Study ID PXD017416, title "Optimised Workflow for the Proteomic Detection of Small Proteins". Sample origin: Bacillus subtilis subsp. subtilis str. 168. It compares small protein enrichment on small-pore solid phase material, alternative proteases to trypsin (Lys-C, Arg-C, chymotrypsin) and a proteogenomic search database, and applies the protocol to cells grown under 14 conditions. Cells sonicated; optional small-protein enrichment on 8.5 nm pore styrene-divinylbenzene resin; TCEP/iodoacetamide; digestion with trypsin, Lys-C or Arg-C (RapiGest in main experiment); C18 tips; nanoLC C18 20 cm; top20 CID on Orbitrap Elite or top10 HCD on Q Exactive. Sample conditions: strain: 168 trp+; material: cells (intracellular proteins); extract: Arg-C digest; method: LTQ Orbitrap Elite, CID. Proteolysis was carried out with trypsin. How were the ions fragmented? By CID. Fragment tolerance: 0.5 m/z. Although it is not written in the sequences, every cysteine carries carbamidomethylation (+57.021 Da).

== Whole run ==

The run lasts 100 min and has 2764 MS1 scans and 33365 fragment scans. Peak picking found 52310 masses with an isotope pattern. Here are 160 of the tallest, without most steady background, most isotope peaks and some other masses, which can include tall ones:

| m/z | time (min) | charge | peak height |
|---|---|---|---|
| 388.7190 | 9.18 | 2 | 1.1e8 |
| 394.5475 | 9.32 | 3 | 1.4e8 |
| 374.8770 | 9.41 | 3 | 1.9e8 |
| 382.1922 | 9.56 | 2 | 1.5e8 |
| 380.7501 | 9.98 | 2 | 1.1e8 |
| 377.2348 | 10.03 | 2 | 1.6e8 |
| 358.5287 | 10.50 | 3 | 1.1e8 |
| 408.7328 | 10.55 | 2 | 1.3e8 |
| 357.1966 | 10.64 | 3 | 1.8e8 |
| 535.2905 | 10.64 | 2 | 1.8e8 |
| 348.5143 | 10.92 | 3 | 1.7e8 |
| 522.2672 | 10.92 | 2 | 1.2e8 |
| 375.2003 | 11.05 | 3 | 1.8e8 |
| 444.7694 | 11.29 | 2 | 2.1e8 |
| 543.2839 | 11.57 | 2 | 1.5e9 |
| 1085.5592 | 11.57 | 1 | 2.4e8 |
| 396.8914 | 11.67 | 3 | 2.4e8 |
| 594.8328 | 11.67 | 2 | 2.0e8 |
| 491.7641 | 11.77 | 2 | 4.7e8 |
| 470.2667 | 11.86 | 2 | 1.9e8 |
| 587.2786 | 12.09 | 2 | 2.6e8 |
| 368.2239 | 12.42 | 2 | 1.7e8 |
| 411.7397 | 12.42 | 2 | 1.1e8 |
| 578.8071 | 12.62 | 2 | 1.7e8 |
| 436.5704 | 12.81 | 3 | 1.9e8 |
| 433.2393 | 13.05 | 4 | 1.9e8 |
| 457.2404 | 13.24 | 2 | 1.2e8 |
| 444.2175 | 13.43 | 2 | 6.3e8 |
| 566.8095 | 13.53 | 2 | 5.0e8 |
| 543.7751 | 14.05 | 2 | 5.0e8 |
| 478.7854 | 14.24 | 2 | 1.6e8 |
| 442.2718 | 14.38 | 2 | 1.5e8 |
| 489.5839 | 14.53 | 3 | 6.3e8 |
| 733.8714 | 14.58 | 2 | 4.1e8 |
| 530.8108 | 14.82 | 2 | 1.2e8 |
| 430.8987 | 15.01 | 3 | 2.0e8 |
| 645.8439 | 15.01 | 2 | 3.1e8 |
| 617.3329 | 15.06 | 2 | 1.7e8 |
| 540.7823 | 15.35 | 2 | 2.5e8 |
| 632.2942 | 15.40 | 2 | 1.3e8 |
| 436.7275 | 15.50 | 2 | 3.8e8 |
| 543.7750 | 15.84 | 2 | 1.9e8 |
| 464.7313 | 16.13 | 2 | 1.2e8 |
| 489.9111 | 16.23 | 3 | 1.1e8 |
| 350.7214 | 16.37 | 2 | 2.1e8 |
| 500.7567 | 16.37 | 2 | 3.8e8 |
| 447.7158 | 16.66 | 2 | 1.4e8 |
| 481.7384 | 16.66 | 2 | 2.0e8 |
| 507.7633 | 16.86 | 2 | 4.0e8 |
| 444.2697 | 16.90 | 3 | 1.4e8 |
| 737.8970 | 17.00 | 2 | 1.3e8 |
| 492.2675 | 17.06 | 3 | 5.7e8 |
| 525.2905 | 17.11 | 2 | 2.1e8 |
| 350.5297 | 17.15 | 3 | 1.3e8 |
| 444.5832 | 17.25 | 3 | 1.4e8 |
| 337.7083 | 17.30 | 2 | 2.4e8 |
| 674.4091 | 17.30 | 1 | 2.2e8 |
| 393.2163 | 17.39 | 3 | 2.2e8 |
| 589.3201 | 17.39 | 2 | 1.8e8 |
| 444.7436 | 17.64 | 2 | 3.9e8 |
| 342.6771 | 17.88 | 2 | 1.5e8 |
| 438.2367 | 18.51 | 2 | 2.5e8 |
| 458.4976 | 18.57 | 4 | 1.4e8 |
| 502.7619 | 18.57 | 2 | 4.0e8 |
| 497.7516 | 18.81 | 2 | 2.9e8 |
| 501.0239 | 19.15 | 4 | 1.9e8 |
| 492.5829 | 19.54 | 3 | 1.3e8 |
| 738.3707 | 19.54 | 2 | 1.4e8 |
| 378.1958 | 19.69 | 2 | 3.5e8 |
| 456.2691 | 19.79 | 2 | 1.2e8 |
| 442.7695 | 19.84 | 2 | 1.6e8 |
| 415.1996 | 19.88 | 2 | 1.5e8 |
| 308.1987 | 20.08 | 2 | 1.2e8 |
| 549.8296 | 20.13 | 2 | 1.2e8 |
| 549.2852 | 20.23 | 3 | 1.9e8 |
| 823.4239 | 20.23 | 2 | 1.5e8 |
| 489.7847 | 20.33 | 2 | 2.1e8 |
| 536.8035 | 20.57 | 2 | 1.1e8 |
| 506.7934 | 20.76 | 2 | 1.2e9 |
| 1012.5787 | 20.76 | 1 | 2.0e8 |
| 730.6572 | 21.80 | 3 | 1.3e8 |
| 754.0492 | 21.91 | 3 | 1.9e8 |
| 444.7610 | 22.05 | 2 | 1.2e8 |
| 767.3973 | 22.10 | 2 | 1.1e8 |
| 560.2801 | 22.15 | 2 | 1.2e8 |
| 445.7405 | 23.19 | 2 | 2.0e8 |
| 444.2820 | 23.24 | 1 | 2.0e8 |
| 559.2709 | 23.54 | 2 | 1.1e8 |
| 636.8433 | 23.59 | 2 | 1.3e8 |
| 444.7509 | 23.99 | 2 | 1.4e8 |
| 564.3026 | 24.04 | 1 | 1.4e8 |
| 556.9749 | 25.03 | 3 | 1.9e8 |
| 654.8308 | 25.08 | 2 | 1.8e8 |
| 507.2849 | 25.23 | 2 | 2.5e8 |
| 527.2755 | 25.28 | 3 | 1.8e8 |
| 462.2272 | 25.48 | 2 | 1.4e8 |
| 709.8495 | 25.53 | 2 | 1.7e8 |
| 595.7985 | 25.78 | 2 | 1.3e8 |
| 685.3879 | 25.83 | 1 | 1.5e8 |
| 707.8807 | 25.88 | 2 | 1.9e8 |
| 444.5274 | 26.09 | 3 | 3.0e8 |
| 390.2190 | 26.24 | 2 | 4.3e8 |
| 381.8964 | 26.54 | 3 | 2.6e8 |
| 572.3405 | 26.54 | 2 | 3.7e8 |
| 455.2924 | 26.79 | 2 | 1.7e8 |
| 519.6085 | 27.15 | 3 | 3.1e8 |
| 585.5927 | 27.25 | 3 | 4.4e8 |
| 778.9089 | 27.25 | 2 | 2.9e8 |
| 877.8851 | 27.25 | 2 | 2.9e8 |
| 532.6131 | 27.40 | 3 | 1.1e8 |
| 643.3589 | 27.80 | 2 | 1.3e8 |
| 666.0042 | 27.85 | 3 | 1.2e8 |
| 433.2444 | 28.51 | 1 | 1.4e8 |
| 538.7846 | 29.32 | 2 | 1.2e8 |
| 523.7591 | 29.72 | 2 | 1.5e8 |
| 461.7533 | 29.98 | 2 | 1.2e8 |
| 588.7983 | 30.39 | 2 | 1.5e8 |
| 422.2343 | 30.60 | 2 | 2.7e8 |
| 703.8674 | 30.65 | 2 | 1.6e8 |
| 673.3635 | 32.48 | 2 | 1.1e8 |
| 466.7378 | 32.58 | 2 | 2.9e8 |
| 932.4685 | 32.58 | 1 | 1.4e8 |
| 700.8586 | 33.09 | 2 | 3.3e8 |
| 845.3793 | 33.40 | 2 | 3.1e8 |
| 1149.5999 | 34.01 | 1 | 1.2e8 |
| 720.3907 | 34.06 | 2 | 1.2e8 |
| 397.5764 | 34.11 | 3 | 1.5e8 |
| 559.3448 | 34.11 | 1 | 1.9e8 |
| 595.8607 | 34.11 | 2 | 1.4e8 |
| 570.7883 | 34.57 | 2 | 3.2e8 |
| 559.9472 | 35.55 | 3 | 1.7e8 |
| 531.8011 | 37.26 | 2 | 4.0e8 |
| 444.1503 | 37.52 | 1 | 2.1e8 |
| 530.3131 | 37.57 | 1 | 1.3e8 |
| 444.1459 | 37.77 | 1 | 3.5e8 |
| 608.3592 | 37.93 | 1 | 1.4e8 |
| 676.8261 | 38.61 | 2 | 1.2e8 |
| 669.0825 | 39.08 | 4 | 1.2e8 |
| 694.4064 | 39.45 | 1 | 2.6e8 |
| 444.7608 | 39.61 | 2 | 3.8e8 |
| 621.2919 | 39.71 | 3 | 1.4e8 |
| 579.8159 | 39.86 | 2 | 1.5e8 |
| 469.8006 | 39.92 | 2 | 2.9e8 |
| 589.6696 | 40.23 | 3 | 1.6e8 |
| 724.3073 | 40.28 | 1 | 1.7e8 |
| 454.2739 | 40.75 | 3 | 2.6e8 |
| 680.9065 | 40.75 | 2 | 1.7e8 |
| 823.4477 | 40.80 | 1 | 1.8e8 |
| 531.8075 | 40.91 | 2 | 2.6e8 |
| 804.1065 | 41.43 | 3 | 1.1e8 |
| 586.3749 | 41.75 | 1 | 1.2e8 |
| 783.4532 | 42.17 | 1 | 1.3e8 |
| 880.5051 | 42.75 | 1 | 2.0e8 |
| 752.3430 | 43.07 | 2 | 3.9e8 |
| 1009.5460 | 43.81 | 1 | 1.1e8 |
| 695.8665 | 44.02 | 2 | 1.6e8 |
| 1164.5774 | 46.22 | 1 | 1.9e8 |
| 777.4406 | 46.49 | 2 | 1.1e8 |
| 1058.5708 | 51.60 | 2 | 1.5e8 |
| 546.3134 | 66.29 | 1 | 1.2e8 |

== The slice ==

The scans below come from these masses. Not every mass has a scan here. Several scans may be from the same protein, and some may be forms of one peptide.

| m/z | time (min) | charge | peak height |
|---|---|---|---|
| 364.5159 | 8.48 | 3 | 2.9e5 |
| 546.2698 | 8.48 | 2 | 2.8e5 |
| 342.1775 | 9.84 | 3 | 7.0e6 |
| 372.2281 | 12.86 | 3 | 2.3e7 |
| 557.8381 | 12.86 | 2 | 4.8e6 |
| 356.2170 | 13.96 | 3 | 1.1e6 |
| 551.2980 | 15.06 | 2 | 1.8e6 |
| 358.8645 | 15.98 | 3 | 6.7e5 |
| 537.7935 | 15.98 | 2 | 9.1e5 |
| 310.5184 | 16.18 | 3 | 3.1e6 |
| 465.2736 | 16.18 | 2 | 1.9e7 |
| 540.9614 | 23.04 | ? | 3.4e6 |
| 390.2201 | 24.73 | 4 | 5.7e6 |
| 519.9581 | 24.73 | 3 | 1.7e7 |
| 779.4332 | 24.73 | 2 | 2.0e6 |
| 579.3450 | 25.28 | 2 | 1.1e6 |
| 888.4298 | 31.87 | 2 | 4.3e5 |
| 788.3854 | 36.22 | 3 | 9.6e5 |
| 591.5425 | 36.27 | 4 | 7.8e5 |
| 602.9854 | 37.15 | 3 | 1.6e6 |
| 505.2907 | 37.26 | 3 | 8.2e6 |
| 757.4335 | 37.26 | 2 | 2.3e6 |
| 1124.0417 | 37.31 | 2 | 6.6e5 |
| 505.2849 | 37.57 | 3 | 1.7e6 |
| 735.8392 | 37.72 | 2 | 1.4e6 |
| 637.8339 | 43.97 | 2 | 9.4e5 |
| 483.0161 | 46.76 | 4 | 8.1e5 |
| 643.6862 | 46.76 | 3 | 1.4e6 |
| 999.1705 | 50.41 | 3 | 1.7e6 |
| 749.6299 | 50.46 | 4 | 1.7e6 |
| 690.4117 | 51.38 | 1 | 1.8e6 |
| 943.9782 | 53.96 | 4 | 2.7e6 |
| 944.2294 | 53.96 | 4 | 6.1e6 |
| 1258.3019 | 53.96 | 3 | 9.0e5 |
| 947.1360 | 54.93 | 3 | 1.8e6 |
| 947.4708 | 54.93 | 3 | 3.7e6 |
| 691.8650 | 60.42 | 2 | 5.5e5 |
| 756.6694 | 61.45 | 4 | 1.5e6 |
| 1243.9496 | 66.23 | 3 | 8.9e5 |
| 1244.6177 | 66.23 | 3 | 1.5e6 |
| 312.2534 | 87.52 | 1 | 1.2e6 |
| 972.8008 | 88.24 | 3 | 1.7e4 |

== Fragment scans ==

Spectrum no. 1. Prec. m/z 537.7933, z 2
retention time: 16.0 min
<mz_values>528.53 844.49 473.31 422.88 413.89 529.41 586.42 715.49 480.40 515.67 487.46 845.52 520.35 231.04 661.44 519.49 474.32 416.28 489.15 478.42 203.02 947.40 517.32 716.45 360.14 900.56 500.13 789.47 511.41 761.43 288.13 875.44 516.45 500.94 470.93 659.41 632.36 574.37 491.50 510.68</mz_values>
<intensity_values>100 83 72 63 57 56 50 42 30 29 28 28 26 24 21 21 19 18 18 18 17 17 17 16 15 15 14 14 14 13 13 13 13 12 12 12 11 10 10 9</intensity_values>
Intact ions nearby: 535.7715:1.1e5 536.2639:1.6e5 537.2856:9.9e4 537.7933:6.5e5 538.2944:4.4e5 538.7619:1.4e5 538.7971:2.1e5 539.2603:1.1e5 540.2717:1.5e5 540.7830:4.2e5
Interpreted peaks:
mz,ion
203.02,a2
231.04,b2
288.13,y2
360.14,b3
413.89,y7-H2O^2+
416.28,y3
422.88,y7^2+
473.31,y4
474.32,y4 M+1
487.46,y8^2+
489.15,b4
528.53,precursor-H2O^2+
586.42,y5
659.41,b6
715.49,y6
716.45,y6 M+1
844.49,y7
845.52,y7 M+1
900.56,b8
Peptide: TEEELGKIR
P(correct): 99%
Alternatives: none in contention

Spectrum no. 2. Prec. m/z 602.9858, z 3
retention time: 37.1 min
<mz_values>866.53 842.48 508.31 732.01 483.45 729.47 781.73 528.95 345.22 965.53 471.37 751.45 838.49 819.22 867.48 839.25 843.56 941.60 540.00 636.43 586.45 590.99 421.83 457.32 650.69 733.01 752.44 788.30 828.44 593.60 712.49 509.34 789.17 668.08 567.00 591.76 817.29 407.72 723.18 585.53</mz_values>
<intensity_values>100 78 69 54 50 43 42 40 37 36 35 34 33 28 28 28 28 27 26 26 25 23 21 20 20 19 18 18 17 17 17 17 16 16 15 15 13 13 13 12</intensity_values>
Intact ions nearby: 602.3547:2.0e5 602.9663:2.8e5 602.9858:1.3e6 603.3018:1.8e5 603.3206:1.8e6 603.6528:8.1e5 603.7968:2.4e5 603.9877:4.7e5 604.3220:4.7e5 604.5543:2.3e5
Interpreted peaks:
mz,ion
345.22,y3
421.83,b7^2+
471.37,b8^2+
483.45,y8^2+
508.31,y4
509.34,y4 M+1
528.95,b9^2+
540.00,y9^2+
586.45,b10^2+
636.43,y5
650.69,b11^2+
712.49,b6-NH3
729.47,b6
732.01,b12^2+
751.45,y6
752.44,y6 M+1
781.73,y13^2+
817.29,b14^2+
838.49,y14^2+
842.48,b7
843.56,b7 M+1
866.53,y7
867.48,y7 M+1
941.60,b8
965.53,y8
Peptide: MNEKILIVDDQYGIR
P(correct): 99%
Alternatives: none in contention

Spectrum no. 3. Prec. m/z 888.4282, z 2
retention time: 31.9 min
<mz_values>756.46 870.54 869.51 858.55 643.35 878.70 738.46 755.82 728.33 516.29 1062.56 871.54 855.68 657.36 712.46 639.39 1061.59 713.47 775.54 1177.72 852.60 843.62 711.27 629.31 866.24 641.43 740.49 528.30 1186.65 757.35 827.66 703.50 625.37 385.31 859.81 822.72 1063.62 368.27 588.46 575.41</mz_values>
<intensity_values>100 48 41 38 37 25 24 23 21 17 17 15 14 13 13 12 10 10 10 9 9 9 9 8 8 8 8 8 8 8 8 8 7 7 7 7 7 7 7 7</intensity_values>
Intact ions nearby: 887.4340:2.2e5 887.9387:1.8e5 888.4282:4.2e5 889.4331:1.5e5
Interpreted peaks: -
Peptide: unknown

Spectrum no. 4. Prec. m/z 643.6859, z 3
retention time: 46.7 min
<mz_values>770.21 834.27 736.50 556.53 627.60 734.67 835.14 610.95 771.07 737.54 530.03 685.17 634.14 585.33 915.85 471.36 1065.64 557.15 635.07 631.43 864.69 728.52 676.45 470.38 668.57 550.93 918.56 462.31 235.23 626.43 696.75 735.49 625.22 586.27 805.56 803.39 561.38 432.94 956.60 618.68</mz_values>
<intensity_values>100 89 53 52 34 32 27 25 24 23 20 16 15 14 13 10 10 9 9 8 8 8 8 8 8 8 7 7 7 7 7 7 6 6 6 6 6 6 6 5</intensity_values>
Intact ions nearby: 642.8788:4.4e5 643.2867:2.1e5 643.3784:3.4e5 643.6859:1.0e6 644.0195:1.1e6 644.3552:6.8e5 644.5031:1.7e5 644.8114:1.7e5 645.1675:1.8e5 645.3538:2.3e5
Interpreted peaks:
mz,ion
432.94,y7^2+
462.31,b4
556.53,y14^3+
561.38,b5
610.95,y15^3+
627.60,y10^2+
676.45,b6
685.17,y11^2+
734.67,y12^2+
736.50,y6
737.54,y6 M+1
770.21,y13^2+
805.56,b7
834.27,y14^2+
864.69,y7
915.85,y15^2+
918.56,b8
1065.64,b9
Peptide: VYKAVDEIFKPGLFFR
P(correct): 99%
Alternatives: none in contention

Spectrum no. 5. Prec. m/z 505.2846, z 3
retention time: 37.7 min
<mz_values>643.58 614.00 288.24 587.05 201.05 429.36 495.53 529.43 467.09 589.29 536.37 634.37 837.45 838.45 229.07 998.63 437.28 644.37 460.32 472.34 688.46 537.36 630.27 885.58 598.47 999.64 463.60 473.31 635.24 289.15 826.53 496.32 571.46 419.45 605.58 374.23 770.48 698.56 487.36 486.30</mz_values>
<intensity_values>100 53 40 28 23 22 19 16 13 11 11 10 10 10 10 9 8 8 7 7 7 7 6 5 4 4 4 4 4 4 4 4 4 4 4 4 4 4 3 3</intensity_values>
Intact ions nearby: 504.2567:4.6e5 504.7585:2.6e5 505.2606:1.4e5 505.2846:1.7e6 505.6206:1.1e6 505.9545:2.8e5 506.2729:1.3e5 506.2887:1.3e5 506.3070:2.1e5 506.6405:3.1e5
Interpreted peaks:
mz,ion
201.05,a2
229.07,b2
288.24,y2
460.32,y4
463.60,b8^2+
467.09,y12^3+
529.43,y9^2+
587.05,y10^2+
589.29,y5
614.00,b11^2+
634.37,y11-H2O^2+
643.58,y11^2+
688.46,y6
698.56,b6
826.53,b7
Peptide: DIIDKLKVEGDLR
P(correct): 99%
Alternatives: none in contention

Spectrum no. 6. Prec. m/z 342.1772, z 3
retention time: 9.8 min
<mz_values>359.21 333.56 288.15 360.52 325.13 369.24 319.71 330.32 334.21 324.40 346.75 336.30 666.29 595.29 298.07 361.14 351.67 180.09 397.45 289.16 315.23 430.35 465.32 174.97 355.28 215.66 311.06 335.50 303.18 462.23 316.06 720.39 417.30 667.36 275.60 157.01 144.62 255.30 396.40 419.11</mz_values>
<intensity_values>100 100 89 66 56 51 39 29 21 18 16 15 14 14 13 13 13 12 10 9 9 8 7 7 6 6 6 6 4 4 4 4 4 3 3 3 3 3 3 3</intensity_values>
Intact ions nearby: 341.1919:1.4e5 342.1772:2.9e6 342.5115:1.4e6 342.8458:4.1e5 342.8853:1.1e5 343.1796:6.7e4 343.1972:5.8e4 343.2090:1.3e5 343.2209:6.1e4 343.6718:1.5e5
Interpreted peaks:
mz,ion
144.62,y2^2+
157.01,y1-H2O
174.97,y1
180.09,y3^2+
288.15,y2
325.13,b3
333.56,b6^2+
336.30,precursor-H2O^3+
359.21,y3
369.24,b7^2+
666.29,b6
667.36,b6 M+1
Peptide: NPLPEDAIR
P(correct): 80%
Alternatives: none in contention

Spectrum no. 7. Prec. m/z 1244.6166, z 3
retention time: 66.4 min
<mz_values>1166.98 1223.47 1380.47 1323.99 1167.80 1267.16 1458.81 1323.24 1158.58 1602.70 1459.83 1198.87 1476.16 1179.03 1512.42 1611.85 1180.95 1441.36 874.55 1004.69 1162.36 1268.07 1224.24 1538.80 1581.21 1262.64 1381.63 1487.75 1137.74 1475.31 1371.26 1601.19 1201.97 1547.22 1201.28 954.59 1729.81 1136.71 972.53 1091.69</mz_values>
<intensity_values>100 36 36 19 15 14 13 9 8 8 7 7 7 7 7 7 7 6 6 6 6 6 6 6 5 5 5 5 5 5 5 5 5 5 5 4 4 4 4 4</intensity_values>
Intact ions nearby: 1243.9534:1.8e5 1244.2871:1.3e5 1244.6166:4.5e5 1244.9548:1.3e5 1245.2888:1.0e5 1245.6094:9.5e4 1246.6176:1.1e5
Interpreted peaks:
mz,ion
972.53,b9
1004.69,y18^2+
1166.98,y21^2+
1223.47,y22^2+
1262.64,y11
1267.16,y23^2+
1323.99,y24^2+
1380.47,y25^2+
1458.81,y13
1459.83,y13 M+1
Peptide: TVEAELDTILLSIPN[Deamidated]IPHESVPVGETEDDNVEVR selected as M+1
P(correct): 80%
Alternatives: TVEAELDTILLSIPNIPHESVPVGETEDDN[Deamidated]VEVR selected as M+1 (5%)

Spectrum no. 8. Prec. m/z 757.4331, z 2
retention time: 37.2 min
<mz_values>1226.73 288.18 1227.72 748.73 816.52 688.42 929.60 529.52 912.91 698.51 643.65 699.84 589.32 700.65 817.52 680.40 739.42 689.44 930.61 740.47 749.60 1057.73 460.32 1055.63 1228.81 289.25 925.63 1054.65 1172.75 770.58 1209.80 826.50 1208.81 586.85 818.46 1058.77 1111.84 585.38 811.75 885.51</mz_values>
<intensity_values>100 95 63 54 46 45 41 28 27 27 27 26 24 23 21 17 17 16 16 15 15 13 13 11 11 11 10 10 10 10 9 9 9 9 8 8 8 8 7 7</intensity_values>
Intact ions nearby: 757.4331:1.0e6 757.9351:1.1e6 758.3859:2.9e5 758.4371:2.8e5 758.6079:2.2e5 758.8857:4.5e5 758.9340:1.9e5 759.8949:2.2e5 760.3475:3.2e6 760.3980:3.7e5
Same neutral mass as scan 5, at another charge. Shared peaks include that scan's b7, y2, y4, y5, y6, y9^2+, y10^2+ and y11^2+.
Interpreted peaks:
mz,ion
288.18,y2
460.32,y4
529.52,y9^2+
585.38,b5
586.85,y10^2+
589.32,y5
643.65,y11^2+
680.40,b6-H2O
688.42,y6
689.44,y6 M+1
698.51,b6
748.73,precursor-H2O^2+
816.52,y7
817.52,y7 M+1
826.50,b7
925.63,b8
929.60,y8
930.61,y8 M+1
1054.65,b9
1057.73,y9
1058.77,y9 M+1
1111.84,b10
1172.75,y10
1226.73,b11
1227.72,b11 M+1
Peptide: DIIDKLKVEGDLR
P(correct): 99%
Alternatives: none in contention

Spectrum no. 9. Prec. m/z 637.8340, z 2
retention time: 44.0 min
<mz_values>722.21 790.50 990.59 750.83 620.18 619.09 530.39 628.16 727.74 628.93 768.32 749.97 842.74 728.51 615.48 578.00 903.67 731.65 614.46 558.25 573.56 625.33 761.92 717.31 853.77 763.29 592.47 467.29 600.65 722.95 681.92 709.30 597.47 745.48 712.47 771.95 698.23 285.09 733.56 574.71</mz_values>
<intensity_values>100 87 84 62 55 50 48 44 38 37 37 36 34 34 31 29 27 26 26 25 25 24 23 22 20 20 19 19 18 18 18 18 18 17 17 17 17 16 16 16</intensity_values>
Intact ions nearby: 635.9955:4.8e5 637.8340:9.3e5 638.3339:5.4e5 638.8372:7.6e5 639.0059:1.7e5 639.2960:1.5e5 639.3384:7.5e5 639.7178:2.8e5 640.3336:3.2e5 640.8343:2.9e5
Interpreted peaks: -
Peptide: not identified

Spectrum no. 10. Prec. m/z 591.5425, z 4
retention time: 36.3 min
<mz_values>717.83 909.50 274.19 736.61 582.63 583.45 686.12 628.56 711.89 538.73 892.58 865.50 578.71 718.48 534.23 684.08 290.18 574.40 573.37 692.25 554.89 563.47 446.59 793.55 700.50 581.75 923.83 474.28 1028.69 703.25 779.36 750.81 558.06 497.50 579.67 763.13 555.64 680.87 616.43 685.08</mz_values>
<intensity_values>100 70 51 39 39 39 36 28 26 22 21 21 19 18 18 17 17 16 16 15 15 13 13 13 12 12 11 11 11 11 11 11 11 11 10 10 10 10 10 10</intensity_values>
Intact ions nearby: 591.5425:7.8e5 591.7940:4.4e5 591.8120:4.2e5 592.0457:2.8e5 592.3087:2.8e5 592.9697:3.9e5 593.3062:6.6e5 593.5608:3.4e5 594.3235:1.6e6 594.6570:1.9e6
Interpreted peaks:
mz,ion
290.18,y2
497.50,b9^2+ or y8^2+
554.89,b10^2+ or y9^2+
628.56,y10^2+ or b11^2+
686.12,y11^2+ or b12^2+
692.25,b18^3+
700.50,y6-H2O
717.83,y18^3+
718.48,y6
736.61,y12^2+
779.36,b7
865.50,y7
892.58,b8
923.83,b16^2+
1028.69,b18-H2O^2+
Peptide: LVHKGEDLTDFDKFEALDDR
P(correct): 99%
Alternatives: none in contention

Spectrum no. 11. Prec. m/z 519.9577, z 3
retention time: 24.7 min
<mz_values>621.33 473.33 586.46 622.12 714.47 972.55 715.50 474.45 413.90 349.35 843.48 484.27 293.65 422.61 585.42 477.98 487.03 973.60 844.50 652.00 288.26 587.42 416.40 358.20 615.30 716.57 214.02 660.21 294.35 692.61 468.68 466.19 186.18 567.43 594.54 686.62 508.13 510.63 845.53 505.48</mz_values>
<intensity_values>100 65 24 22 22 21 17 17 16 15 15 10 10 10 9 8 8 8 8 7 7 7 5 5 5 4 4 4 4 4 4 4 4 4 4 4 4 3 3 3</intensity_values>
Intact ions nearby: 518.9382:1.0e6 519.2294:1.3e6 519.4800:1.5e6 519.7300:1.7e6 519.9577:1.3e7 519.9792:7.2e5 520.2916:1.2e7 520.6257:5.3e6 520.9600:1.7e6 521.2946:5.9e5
Relative to scan 1, this peptide measures about 483.28 Da heavier. Shared peaks include that scan's y2, y3, y4 and y5. Moved by the same mass: scan 1's b2 to 714.47 (b6 here), b3 to 843.48 (b7 here), b4 to 972.55 (b8 here).
Interpreted peaks:
mz,ion
186.18,b3^2+
288.26,y2
293.65,b5^2+ or y5^2+
416.40,y3
422.61,b7^2+ or y7^2+
473.33,y4
474.45,y4 M+1
477.98,b8-H2O^2+
484.27,b4
567.43,b5-H2O
585.42,b5
586.46,y5
587.42,y5 M+1
594.54,y10^2+
652.00,y11^2+
692.61,b12^2+
714.47,b6
843.48,b7
972.55,b8
Peptide: VRDLTEEELGKIR
P(correct): 99%
Alternatives: none in contention

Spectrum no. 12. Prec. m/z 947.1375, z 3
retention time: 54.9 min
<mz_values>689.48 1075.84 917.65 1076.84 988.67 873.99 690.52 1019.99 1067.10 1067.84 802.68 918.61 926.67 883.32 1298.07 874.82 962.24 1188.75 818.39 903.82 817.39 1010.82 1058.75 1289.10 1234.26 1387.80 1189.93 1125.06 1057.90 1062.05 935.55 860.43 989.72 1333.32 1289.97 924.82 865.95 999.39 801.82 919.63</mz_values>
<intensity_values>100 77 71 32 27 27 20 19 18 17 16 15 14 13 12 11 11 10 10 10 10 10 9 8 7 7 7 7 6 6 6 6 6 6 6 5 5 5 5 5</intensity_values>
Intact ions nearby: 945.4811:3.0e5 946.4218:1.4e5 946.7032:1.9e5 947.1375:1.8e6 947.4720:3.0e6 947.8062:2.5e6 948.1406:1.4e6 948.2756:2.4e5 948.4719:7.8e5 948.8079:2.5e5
Interpreted peaks:
mz,ion
689.48,y6
690.52,y6 M+1
802.68,y7
817.39,y23^3+ or b15-H2O^2+
860.43,y24^3+
883.32,y16^2+ or b16^2+
903.82,b8
917.65,y8
918.61,y8 M+1
926.67,b17^2+
962.24,b18^2+
988.67,y9
989.72,y9 M+1
1010.82,b19-H2O^2+
1019.99,b19^2+
1058.75,y10-NH3 or b10-NH3
1075.84,y10
1076.84,y10 M+1
1188.75,y11
1189.93,y11 M+1
1298.07,b24^2+
1333.32,b25^2+
1387.80,b13
Peptide: FNEEAAKLGDVNVYTISADLPFAQAR
P(correct): 99%
Alternatives: none in contention

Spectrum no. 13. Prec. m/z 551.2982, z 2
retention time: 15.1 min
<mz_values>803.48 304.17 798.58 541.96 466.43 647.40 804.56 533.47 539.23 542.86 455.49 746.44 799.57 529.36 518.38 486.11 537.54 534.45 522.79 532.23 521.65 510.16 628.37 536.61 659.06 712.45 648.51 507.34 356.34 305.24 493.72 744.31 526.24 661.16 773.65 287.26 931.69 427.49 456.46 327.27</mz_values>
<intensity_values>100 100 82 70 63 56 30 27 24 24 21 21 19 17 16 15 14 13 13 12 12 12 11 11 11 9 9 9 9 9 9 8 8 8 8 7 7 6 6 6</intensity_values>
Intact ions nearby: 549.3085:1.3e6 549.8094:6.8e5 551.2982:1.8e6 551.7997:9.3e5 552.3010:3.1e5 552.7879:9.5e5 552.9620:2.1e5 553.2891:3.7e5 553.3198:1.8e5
Interpreted peaks:
mz,ion
287.26,y2-NH3
304.17,y2
356.34,b4
427.49,a5
455.49,b5 or b9-H2O^2+
466.43,y8^2+
522.79,y9^2+
541.96,precursor-H2O^2+
647.40,y5
648.51,y5 M+1
746.44,y6
798.58,b8
799.57,b8 M+1
803.48,y7
804.56,y7 M+1
931.69,y8
Peptide: GLKGVVEDER
P(correct): 95%
Alternatives: none in contention

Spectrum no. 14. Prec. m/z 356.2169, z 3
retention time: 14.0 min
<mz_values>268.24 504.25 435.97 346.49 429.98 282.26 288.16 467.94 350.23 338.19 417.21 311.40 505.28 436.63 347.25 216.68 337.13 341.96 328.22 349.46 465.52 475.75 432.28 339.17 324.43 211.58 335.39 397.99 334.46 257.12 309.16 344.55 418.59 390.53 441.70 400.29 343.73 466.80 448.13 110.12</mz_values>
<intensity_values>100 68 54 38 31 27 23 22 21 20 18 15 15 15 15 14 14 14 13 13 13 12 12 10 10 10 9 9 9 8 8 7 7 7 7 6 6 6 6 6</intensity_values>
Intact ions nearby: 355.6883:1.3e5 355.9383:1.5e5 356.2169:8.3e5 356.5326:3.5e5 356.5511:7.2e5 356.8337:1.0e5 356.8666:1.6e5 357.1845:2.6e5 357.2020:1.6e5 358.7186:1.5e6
Interpreted peaks:
mz,ion
282.26,b5^2+
288.16,y2
337.13,b3
390.53,b7^2+
400.29,y3-NH3
417.21,y3
429.98,y7^2+
465.52,y8^2+
504.25,y4
505.28,y4 M+1
Peptide: HAKIISELR
P(correct): 99%
Alternatives: none in contention

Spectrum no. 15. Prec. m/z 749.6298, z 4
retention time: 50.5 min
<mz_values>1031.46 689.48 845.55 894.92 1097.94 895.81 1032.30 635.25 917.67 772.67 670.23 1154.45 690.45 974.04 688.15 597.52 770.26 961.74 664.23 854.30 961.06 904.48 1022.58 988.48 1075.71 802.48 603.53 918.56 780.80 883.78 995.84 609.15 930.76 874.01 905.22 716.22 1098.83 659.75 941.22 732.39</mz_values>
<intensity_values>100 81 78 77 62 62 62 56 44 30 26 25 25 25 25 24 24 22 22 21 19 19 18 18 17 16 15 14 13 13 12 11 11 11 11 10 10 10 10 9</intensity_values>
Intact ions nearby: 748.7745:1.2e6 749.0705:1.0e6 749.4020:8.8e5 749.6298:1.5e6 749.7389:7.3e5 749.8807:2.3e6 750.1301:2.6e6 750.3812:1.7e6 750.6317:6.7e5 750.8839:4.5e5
Against scan 12, this peptide measures about 156.10 Da heavier. The peaks in common include that scan's y6, y7, y8, y9 and y10. Shifted by that mass, divided by the ion's charge: that scan's b19^2+ to 1097.94 (b20^2+ here).
Interpreted peaks:
mz,ion
689.48,y6
690.45,y6 M+1
732.39,b20^3+
772.67,b14^2+
802.48,y7
854.30,b15^2+
904.48,b16^2+
917.67,y8
918.56,y8 M+1
961.06,b17^2+
988.48,y9
995.84,b18-H2O^2+
1075.71,y10
1097.94,b20^2+
1154.45,b21^2+
Peptide: RFNEEAAKLGDVNVYTISADLPFAQAR
P(correct): 90%
Alternatives: none in contention

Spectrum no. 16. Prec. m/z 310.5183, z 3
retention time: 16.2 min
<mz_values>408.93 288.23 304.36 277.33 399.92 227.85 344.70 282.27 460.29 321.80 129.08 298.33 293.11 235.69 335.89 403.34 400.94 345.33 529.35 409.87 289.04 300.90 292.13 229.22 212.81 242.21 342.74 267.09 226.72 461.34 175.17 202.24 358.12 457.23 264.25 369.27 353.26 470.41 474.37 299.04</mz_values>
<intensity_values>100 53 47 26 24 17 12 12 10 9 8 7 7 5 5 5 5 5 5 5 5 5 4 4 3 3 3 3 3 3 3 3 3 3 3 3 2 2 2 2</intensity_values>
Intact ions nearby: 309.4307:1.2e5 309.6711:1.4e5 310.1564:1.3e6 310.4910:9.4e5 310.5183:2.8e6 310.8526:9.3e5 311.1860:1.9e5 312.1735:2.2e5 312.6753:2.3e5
Relative to scan 5, the neutral mass is about 584.30 Da lighter. The peaks in common include scan 5's y2 and y4. Shifted by that mass, divided by the ion's charge: scan 5's b7 to 242.21 (b2 here), b11^2+ to 321.80 (b6^2+ here).
Interpreted peaks:
mz,ion
175.17,y1
242.21,b2
288.23,y2
304.36,precursor-H2O^3+
321.80,b6^2+
344.70,y6^2+
399.92,y7-H2O^2+
403.34,y3
408.93,y7^2+
460.29,y4
461.34,y4 M+1
470.41,b4
Peptide: LKVEGDLR
P(correct): 99%
Alternatives: none in contention

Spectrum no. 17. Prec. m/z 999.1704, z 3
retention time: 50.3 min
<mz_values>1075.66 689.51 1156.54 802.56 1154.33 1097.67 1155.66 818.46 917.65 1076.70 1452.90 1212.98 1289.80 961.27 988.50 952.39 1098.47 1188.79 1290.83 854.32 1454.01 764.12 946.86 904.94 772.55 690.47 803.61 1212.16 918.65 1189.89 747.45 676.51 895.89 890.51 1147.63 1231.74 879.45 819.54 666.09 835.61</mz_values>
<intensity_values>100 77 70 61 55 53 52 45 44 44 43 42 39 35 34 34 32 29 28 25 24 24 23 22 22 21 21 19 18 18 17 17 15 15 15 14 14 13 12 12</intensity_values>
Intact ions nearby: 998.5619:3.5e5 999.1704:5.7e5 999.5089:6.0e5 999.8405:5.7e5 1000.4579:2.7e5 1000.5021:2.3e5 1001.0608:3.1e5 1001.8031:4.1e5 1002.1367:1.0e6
Same neutral mass as scan 15, in a different charge state and at about the same time. Recurring here: that scan's b17^2+, b20^2+, b21^2+, y6, y7, y8, y9 and y10.
Interpreted peaks:
mz,ion
666.09,b12^2+
676.51,b5
689.51,y6
690.47,y6 M+1
747.45,b6
772.55,b14^2+
802.56,y7
803.61,y7 M+1
818.46,b7
819.54,b7 M+1
854.32,b15^2+
904.94,b16^2+
917.65,y8
918.65,y8 M+1
961.27,b17^2+
988.50,y9
1075.66,y10
1076.70,y10 M+1
1097.67,b20^2+
1154.33,b21^2+
1188.79,y11
1189.89,y11 M+1
1231.74,b11
1289.80,y12
1290.83,y12 M+1
1452.90,y13
1454.01,y13 M+1
Peptide: RFNEEAAKLGDVNVYTISADLPFAQAR
P(correct): 99%
Alternatives: none in contention

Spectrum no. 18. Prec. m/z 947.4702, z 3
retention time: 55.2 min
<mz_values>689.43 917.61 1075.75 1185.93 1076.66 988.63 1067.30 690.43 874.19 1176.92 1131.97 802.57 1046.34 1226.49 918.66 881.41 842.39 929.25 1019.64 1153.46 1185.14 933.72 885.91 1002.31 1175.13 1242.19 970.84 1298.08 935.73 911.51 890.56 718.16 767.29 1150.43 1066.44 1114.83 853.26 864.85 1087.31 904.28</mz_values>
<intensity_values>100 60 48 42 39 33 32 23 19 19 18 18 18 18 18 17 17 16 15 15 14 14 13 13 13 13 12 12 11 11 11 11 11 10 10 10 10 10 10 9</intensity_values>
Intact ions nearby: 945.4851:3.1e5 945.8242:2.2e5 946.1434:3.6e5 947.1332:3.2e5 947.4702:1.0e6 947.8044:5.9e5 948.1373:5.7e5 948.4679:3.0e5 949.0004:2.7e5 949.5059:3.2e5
Interpreted peaks:
mz,ion
689.43,y6
690.43,y6 M+1
802.57,y7
917.61,y8
918.66,y8 M+1
988.63,y9
1075.75,y10
Peptide: FN[Deamidated]EEAAKLGDVNVYTISADLPFAQAR
P(correct): 45%
Alternatives: FNEEAAKLGDVN[Deamidated]VYTISADLPFAQAR (35%)
Same sequence; the site is what is uncertain.

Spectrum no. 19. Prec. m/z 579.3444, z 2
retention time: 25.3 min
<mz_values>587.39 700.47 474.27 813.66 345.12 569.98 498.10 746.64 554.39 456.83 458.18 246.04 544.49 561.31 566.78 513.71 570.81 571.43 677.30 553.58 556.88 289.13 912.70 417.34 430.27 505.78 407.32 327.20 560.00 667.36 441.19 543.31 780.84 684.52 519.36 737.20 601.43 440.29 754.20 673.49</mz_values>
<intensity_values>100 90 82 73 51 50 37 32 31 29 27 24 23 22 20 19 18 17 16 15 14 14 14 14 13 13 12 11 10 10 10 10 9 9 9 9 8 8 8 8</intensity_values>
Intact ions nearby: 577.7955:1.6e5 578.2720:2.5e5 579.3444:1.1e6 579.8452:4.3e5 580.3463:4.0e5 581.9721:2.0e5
Interpreted peaks:
mz,ion
246.04,b2
289.13,y3
327.20,b3-H2O
345.12,b3
407.32,y8^2+
417.34,y4
430.27,a4
440.29,b4-H2O
441.19,b4-NH3
456.83,y9^2+
458.18,b4
474.27,y5
569.98,precursor-H2O^2+
571.43,b5
587.39,y6
667.36,b6-NH3
684.52,b6
700.47,y7
813.66,y8
912.70,y9
Peptide: MNVLIIGKGGR
P(correct): 99%
Alternatives: none in contention

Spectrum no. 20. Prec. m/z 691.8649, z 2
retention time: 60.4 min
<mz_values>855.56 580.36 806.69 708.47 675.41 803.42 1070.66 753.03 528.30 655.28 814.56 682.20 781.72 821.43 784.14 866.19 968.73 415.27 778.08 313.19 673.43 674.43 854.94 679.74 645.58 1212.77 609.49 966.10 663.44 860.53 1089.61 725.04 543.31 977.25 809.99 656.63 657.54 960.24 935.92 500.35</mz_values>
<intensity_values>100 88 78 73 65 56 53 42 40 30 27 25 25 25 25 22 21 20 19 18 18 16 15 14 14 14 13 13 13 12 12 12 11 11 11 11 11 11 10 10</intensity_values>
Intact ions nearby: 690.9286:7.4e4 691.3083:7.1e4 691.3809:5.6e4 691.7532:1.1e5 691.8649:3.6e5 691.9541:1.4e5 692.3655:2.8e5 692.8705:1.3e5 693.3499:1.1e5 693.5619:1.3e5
Interpreted peaks:
mz,ion
313.19,y2
415.27,b4
500.35,a5
528.30,b5
580.36,y5
609.49,b11^2+
656.63,y11^2+
675.41,b6
708.47,y6
803.42,b7
855.56,y7
968.73,y8
1070.66,b10
1212.77,y10
Peptide: AVDEIFKPGLFF
P(correct): 99%
Alternatives: none in contention

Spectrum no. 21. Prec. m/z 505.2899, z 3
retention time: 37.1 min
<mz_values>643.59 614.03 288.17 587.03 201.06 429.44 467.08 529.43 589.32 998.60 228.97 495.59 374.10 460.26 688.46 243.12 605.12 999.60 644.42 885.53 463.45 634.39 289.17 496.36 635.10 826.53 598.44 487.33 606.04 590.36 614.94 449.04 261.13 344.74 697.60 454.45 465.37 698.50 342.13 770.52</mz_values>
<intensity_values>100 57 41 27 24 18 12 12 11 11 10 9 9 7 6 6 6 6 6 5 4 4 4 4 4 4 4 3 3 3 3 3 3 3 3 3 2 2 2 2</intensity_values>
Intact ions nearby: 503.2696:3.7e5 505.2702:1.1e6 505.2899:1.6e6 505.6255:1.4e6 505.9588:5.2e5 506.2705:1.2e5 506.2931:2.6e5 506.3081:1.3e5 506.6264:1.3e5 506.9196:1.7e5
The same neutral mass as scan 8, at another charge and at about the same time. The peaks in common include that scan's b7, y2, y4, y5, y6, y9^2+, y10^2+ and y11^2+.
Interpreted peaks:
mz,ion
201.06,a2
228.97,b2 or b4^2+
288.17,y2
342.13,b3
344.74,y6^2+
429.44,y11^3+
460.26,y4
463.45,b8^2+
465.37,y8^2+
467.08,y12^3+
529.43,y9^2+
587.03,y10^2+
589.32,y5
590.36,y5 M+1
614.03,b11^2+
634.39,y11-H2O^2+
643.59,y11^2+
688.46,y6
826.53,b7
Peptide: DIIDKLKVEGDLR
P(correct): 99%
Alternatives: none in contention

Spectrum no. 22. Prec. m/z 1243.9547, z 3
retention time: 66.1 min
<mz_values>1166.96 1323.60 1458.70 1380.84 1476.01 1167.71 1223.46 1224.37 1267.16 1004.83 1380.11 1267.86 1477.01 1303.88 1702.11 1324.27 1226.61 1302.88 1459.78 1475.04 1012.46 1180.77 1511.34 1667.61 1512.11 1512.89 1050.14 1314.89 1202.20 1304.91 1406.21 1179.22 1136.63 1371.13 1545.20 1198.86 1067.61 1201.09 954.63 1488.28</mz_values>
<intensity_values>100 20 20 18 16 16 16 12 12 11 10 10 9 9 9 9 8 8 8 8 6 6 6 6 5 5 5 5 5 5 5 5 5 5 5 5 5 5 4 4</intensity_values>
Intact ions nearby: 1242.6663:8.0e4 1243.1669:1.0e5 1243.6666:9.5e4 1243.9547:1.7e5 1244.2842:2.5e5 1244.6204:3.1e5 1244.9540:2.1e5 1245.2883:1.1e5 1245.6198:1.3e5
Interpreted peaks:
mz,ion
954.63,b9-H2O
1004.83,y18^2+
1136.63,b21^2+
1166.96,y21^2+
1180.77,b11-H2O
1223.46,y22^2+
1323.60,y24^2+
1380.11,y25^2+
1380.84,b13-H2O
1458.70,y13
1459.78,y13 M+1
Peptide: TVEAELDTILLSIPNIPHESVPVGETEDDNVEVR
P(correct): 60%
Alternatives: none in contention

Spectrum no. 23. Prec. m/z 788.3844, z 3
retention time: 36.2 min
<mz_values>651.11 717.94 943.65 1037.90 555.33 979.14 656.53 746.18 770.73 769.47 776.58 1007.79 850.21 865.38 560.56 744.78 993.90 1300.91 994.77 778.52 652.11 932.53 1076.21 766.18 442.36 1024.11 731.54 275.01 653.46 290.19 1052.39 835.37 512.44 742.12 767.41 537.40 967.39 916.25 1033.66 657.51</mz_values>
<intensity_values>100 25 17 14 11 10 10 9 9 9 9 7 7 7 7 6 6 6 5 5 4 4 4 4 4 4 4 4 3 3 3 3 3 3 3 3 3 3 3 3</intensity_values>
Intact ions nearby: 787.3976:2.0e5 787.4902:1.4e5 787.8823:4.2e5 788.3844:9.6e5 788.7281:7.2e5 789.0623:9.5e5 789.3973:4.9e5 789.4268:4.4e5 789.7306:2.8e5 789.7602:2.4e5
Same neutral mass as scan 10, at another charge and at about the same time. Shared peaks include scan 10's y2, y7 and y18^3+.
Interpreted peaks:
mz,ion
290.19,y2
717.94,y18^3+
865.38,y7
943.65,y16^2+
1007.79,y17^2+
1037.90,b18^2+
1076.21,y18^2+
Peptide: LVHKGEDLTDFDKFEALDDR
P(correct): 90%
Alternatives: none in contention

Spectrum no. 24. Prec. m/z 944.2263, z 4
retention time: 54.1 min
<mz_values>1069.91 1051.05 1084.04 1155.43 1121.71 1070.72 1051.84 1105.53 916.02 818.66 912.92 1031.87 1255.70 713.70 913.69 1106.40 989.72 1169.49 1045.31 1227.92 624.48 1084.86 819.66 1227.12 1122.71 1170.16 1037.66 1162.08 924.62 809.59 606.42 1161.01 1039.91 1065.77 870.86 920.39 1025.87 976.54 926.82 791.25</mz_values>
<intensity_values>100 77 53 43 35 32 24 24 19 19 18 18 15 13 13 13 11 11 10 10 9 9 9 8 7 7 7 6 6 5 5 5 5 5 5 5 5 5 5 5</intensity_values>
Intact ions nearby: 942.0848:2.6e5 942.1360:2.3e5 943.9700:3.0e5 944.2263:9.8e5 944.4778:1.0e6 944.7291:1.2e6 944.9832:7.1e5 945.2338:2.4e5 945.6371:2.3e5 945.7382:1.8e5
Interpreted peaks:
mz,ion
606.42,b7-H2O
624.48,b7
713.70,y19^3+
809.59,b9
818.66,b17^2+ or y22^3+
920.39,b10-H2O
924.62,b19^2+
1037.66,b11
1051.05,y29^3+
1069.91,y19^2+
1084.04,y30^3+
1105.53,y20^2+
1121.71,y31^3+
1155.43,y32^3+
1169.49,y21^2+
1227.12,y22^2+
1255.70,y23^2+
Peptide: GGPVTLVGQEVKVGDQAPDFTVLTN[Deamidated]SLEEKSLADMK
P(correct): 55%
Alternatives: GGPVTLVGQEVKVGDQ[Deamidated]APDFTVLTNSLEEKSLADMK (5%)
Same sequence; the site is what is uncertain.

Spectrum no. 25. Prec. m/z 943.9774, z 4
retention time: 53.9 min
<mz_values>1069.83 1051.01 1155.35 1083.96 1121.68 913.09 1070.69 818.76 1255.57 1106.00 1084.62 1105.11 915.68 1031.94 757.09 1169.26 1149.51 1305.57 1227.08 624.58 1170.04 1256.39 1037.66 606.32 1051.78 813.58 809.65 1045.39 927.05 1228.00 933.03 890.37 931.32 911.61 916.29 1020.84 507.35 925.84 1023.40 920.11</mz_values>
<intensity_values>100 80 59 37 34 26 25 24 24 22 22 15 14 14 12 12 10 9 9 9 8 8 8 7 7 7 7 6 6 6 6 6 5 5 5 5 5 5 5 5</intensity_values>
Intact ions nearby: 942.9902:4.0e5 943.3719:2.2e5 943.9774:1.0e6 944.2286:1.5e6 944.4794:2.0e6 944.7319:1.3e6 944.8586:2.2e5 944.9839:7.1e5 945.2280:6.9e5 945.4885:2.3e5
Interpreted peaks:
mz,ion
507.35,b6-H2O
624.58,b7
809.65,b9
818.76,b17^2+
890.37,y16^2+
913.09,y25^3+
915.68,b19-H2O^2+
1037.66,b11
1051.01,y29^3+ or y9
1069.83,y19^2+
1083.96,y30^3+
1105.11,y20^2+
1121.68,y31^3+
1169.26,y21^2+
1227.08,y22^2+
1255.57,y23^2+
Peptide: GGPVTLVGQEVKVGDQAPDFTVLTNSLEEKSLADMK
P(correct): 90%
Alternatives: none in contention

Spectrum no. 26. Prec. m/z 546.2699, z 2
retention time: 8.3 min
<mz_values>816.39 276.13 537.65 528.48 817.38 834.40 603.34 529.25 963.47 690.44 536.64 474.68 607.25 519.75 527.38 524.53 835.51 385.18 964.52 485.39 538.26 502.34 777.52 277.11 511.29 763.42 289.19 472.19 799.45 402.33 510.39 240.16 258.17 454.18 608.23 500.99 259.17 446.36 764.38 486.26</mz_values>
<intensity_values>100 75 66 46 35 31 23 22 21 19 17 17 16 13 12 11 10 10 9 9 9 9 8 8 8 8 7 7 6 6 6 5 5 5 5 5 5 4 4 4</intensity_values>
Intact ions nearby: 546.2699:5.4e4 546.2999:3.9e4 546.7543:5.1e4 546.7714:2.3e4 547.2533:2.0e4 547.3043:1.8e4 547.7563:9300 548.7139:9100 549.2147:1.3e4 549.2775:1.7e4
Interpreted peaks:
mz,ion
240.16,b2-H2O
276.13,y2
485.39,b5
537.65,precursor-H2O^2+
607.25,y5
608.23,y5 M+1
763.42,y7
764.38,y7 M+1
799.45,b8-NH3
816.39,b8
817.38,b8 M+1
834.40,y8
835.51,y8 M+1
963.47,y9
964.52,y9 M+1
Peptide: KEAGVSEDTR
P(correct): 99%
Alternatives: none in contention

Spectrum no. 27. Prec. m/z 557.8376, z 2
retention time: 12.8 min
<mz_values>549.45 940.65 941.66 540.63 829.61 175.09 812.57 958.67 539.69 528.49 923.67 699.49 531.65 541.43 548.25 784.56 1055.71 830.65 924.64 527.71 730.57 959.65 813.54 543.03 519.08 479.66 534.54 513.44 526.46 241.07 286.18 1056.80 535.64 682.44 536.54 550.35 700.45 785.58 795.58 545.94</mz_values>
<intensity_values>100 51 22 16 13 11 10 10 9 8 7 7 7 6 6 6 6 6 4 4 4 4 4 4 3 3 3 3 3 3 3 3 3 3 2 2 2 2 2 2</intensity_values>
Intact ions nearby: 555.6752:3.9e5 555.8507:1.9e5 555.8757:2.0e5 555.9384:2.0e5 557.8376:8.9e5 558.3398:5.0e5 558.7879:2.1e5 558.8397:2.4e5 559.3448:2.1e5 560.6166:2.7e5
Interpreted peaks:
mz,ion
175.09,y1
513.44,y4-NH3
682.44,b6-NH3
699.49,b6
700.45,b6 M+1
730.57,y6
784.56,a7
795.58,b7-NH3
812.57,b7
813.54,b7 M+1
829.61,y7
830.65,y7 M+1
923.67,b8-NH3
924.64,b8-NH3 M+1
940.65,b8
958.67,y8
959.65,y8 M+1
Peptide: REVSLNIKR
P(correct): 99%
Alternatives: none in contention

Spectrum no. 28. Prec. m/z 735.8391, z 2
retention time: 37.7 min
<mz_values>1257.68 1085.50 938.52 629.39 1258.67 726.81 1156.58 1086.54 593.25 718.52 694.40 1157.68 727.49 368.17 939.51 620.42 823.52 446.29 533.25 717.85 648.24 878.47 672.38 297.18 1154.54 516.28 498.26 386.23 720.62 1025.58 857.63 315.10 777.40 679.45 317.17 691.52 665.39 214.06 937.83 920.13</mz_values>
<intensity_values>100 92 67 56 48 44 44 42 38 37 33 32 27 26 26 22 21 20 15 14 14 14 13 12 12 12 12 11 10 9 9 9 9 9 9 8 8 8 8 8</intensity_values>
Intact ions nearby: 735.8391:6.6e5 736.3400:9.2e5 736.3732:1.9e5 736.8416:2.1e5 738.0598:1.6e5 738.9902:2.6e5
Interpreted peaks:
mz,ion
214.06,b2
297.18,b3-H2O
315.10,b3
317.17,y3
368.17,b4-H2O
386.23,b4
446.29,y4
516.28,b5-NH3
533.25,b5
593.25,y5
620.42,y11-H2O^2+ or a6
629.39,y11^2+
648.24,b6
694.40,y6
726.81,precursor-H2O^2+
777.40,b7
823.52,y7
878.47,b8
938.52,y8
939.51,y8 M+1
1025.58,b9
1085.50,y9
1086.54,y9 M+1
1154.54,b10
1156.58,y10
1157.68,y10 M+1
1257.68,y11
1258.67,y11 M+1
Peptide: NVTAFDETFEAAR
P(correct): 99%
Alternatives: none in contention

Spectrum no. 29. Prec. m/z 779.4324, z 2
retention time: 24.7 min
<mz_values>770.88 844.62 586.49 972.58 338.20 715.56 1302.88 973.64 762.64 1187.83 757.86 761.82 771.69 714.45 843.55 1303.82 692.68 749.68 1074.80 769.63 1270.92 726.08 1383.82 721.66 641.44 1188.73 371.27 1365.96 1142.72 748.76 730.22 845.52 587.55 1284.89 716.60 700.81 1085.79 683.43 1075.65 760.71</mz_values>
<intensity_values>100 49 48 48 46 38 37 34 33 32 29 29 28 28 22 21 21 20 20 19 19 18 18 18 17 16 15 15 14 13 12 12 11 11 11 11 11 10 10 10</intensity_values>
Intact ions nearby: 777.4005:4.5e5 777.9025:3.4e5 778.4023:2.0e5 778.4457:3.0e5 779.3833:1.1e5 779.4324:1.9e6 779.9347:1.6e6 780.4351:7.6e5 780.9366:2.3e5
The same neutral mass as scan 11, in a different charge state and at about the same time. Recurring here: that scan's b6, b7, b8, b12^2+ and y5.
Interpreted peaks:
mz,ion
371.27,b3
586.49,y5
587.55,y5 M+1
692.68,b12^2+
714.45,b6
715.56,y6
716.60,y6 M+1
730.22,y12^2+
770.88,precursor-H2O^2+
843.55,b7
844.62,y7
845.52,y7 M+1
972.58,b8
973.64,y8
1074.80,y9
1075.65,y9 M+1
1085.79,b9
1142.72,b10
1187.83,y10
1188.73,y10 M+1
1270.92,b11
1284.89,y11-H2O
1302.88,y11
1303.82,y11 M+1
1383.82,b12
Peptide: VRDLTEEELGKIR
P(correct): 99%
Alternatives: none in contention

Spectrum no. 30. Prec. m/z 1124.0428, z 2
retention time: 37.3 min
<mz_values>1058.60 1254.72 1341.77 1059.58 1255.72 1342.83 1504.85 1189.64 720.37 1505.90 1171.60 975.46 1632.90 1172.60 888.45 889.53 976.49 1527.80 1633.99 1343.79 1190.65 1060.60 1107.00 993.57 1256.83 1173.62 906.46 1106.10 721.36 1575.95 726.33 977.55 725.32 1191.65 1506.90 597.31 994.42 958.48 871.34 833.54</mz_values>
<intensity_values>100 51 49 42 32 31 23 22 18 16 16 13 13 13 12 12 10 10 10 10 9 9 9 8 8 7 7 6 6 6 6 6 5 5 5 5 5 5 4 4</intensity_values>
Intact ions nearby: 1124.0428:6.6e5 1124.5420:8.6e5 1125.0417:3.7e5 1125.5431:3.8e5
Interpreted peaks:
mz,ion
597.31,b7-H2O
720.37,y6
721.36,y6 M+1
725.32,b9-H2O
726.33,b9-NH3
833.54,y7
888.45,b10-H2O
906.46,b10
975.46,b11-H2O
993.57,b11
994.42,b11 M+1
1058.60,y9
1059.58,y9 M+1
1171.60,b13-H2O
1189.64,b13
1190.65,b13 M+1
1254.72,y11
1255.72,y11 M+1
1341.77,y12
1342.83,y12 M+1
1504.85,y13
1505.90,y13 M+1
1527.80,b16
1575.95,y14
1632.90,y15
1633.99,y15 M+1
Peptide: GPNTGGMGAYSPVPQISEETVR
P(correct): 90%
Alternatives: none in contention

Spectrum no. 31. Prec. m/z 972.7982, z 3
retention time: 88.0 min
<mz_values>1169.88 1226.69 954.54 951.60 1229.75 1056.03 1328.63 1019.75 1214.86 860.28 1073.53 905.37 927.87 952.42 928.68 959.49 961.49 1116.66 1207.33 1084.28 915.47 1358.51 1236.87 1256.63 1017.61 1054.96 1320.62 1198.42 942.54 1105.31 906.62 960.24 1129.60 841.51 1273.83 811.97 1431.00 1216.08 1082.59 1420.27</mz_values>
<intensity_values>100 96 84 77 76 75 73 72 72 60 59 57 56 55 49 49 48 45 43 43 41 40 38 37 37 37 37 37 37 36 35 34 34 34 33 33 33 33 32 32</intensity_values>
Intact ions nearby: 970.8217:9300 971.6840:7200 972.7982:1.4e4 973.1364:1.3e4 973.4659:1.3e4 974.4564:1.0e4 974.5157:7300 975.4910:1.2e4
Interpreted peaks: -
Peptide: not identified

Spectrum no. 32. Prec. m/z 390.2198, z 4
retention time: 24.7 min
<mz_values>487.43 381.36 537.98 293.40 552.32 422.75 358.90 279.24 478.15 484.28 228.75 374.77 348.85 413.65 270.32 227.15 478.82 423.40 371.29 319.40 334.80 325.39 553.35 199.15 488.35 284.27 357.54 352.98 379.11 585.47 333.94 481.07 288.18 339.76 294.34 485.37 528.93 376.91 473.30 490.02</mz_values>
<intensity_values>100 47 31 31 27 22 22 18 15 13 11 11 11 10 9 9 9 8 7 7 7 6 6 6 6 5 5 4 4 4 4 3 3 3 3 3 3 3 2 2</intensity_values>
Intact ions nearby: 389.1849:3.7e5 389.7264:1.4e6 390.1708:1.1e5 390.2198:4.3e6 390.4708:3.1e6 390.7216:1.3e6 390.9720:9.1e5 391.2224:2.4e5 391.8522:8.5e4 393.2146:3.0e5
Same neutral mass as scan 11, at another charge and at about the same time. Recurring here: scan 11's b4, y2 and y4.
Interpreted peaks:
mz,ion
288.18,y2
293.40,b5^2+
348.85,b6-H2O^2+
371.29,b3
473.30,y4
484.28,b4
485.37,b4 M+1
487.43,y8^2+
537.98,y9^2+
Peptide: VRDLTEEELGKIR
P(correct): 99%
Alternatives: none in contention

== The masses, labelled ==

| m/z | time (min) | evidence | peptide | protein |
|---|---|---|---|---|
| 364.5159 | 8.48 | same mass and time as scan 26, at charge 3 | KEAGVSEDTR | rpsM |
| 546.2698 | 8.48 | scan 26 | KEAGVSEDTR | rpsM |
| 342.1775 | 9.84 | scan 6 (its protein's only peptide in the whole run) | NPLPEDAIR (uncertain) | Hydrolase (A0A164Z381), if the peptide is right (rests on one peptide) |
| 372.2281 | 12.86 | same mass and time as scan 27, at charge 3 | REVSLNIKR | rpsM |
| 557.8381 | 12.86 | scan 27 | REVSLNIKR | rpsM |
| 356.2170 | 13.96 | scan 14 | HAKIISELR | glpX |
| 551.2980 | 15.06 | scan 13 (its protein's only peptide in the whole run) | GLKGVVEDER | pbpC (rests on one peptide) |
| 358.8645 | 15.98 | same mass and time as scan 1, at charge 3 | TEEELGKIR | rpsM |
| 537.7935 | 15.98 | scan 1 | TEEELGKIR | rpsM |
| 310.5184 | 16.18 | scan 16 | LKVEGDLR | rpsM |
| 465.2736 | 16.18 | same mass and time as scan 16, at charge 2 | LKVEGDLR | rpsM |
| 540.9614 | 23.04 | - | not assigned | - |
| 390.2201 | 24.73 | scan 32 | VRDLTEEELGKIR | rpsM |
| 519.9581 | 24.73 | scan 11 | VRDLTEEELGKIR | rpsM |
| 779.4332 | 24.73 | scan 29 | VRDLTEEELGKIR | rpsM |
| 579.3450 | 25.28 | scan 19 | MNVLIIGKGGR | purD |
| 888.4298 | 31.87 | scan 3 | not assigned | - |
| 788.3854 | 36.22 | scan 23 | LVHKGEDLTDFDKFEALDDR | serS |
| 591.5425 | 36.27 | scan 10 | LVHKGEDLTDFDKFEALDDR | serS |
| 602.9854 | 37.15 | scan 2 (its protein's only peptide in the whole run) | MNEKILIVDDQYGIR | spo0F (rests on one peptide) |
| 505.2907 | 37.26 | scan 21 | DIIDKLKVEGDLR | rpsM |
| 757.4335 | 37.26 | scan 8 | DIIDKLKVEGDLR | rpsM |
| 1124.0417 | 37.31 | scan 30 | GPNTGGMGAYSPVPQISEETVR | purD |
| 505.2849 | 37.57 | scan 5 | DIIDKLKVEGDLR | rpsM |
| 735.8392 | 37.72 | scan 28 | NVTAFDETFEAAR | purD |
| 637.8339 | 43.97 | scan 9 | not assigned | - |
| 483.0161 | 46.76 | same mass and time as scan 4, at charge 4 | VYKAVDEIFKPGLFFR | purD |
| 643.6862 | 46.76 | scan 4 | VYKAVDEIFKPGLFFR | purD |
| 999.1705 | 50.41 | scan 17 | RFNEEAAKLGDVNVYTISADLPFAQAR | tpx |
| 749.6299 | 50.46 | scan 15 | RFNEEAAKLGDVNVYTISADLPFAQAR | tpx |
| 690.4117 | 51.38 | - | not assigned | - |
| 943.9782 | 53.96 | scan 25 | GGPVTLVGQEVKVGDQAPDFTVLTNSLEEKSLADMK | tpx |
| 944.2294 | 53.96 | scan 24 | GGPVTLVGQEVKVGDQAPDFTVLTN[Deamidated]SLEEKSLADMK (uncertain) | tpx, if the peptide is right |
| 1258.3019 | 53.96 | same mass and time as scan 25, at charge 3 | GGPVTLVGQEVKVGDQAPDFTVLTNSLEEKSLADMK | tpx |
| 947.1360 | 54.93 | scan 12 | FNEEAAKLGDVNVYTISADLPFAQAR | tpx |
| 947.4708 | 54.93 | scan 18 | FN[Deamidated]EEAAKLGDVNVYTISADLPFAQAR (only a guess) | tpx, if the peptide is right |
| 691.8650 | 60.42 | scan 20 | AVDEIFKPGLFF | purD |
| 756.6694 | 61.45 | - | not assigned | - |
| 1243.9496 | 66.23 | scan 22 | TVEAELDTILLSIPNIPHESVPVGETEDDNVEVR (uncertain) | serS, if the peptide is right |
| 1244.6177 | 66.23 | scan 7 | TVEAELDTILLSIPN[Deamidated]IPHESVPVGETEDDNVEVR selected as M+1 (uncertain) | serS |
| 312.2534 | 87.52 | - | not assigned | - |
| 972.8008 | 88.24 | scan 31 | not assigned | - |

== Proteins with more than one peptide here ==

- Scans 1, 5, 8, 11, 16, 21, 26, 27, 29 and 32: 6 peptides of Small ribosomal subunit protein uS13 (rpsM, P20282). These scans cover residues 35-79 of its 121 residues.
- Scans 4, 19, 20, 28 and 30: 5 peptides of Phosphoribosylamine--glycine ligase (purD, P12039). These scans cover residues 1-11, 222-243, 379-391 and 394-409 of its 422 residues.
- Scans 7, 10 and 23: 2 peptides of Serine--tRNA ligase (serS, P37464). These scans cover residues 18-37 and 92-125 of its 425 residues. Scan 22 may belong here too.
- Scans 12, 15, 17 and 25: 3 peptides of Thiol peroxidase (tpx, P80864). These scans cover residues 8-43 and 66-92 of its 167 residues. Scans 18 and 24 may belong here too.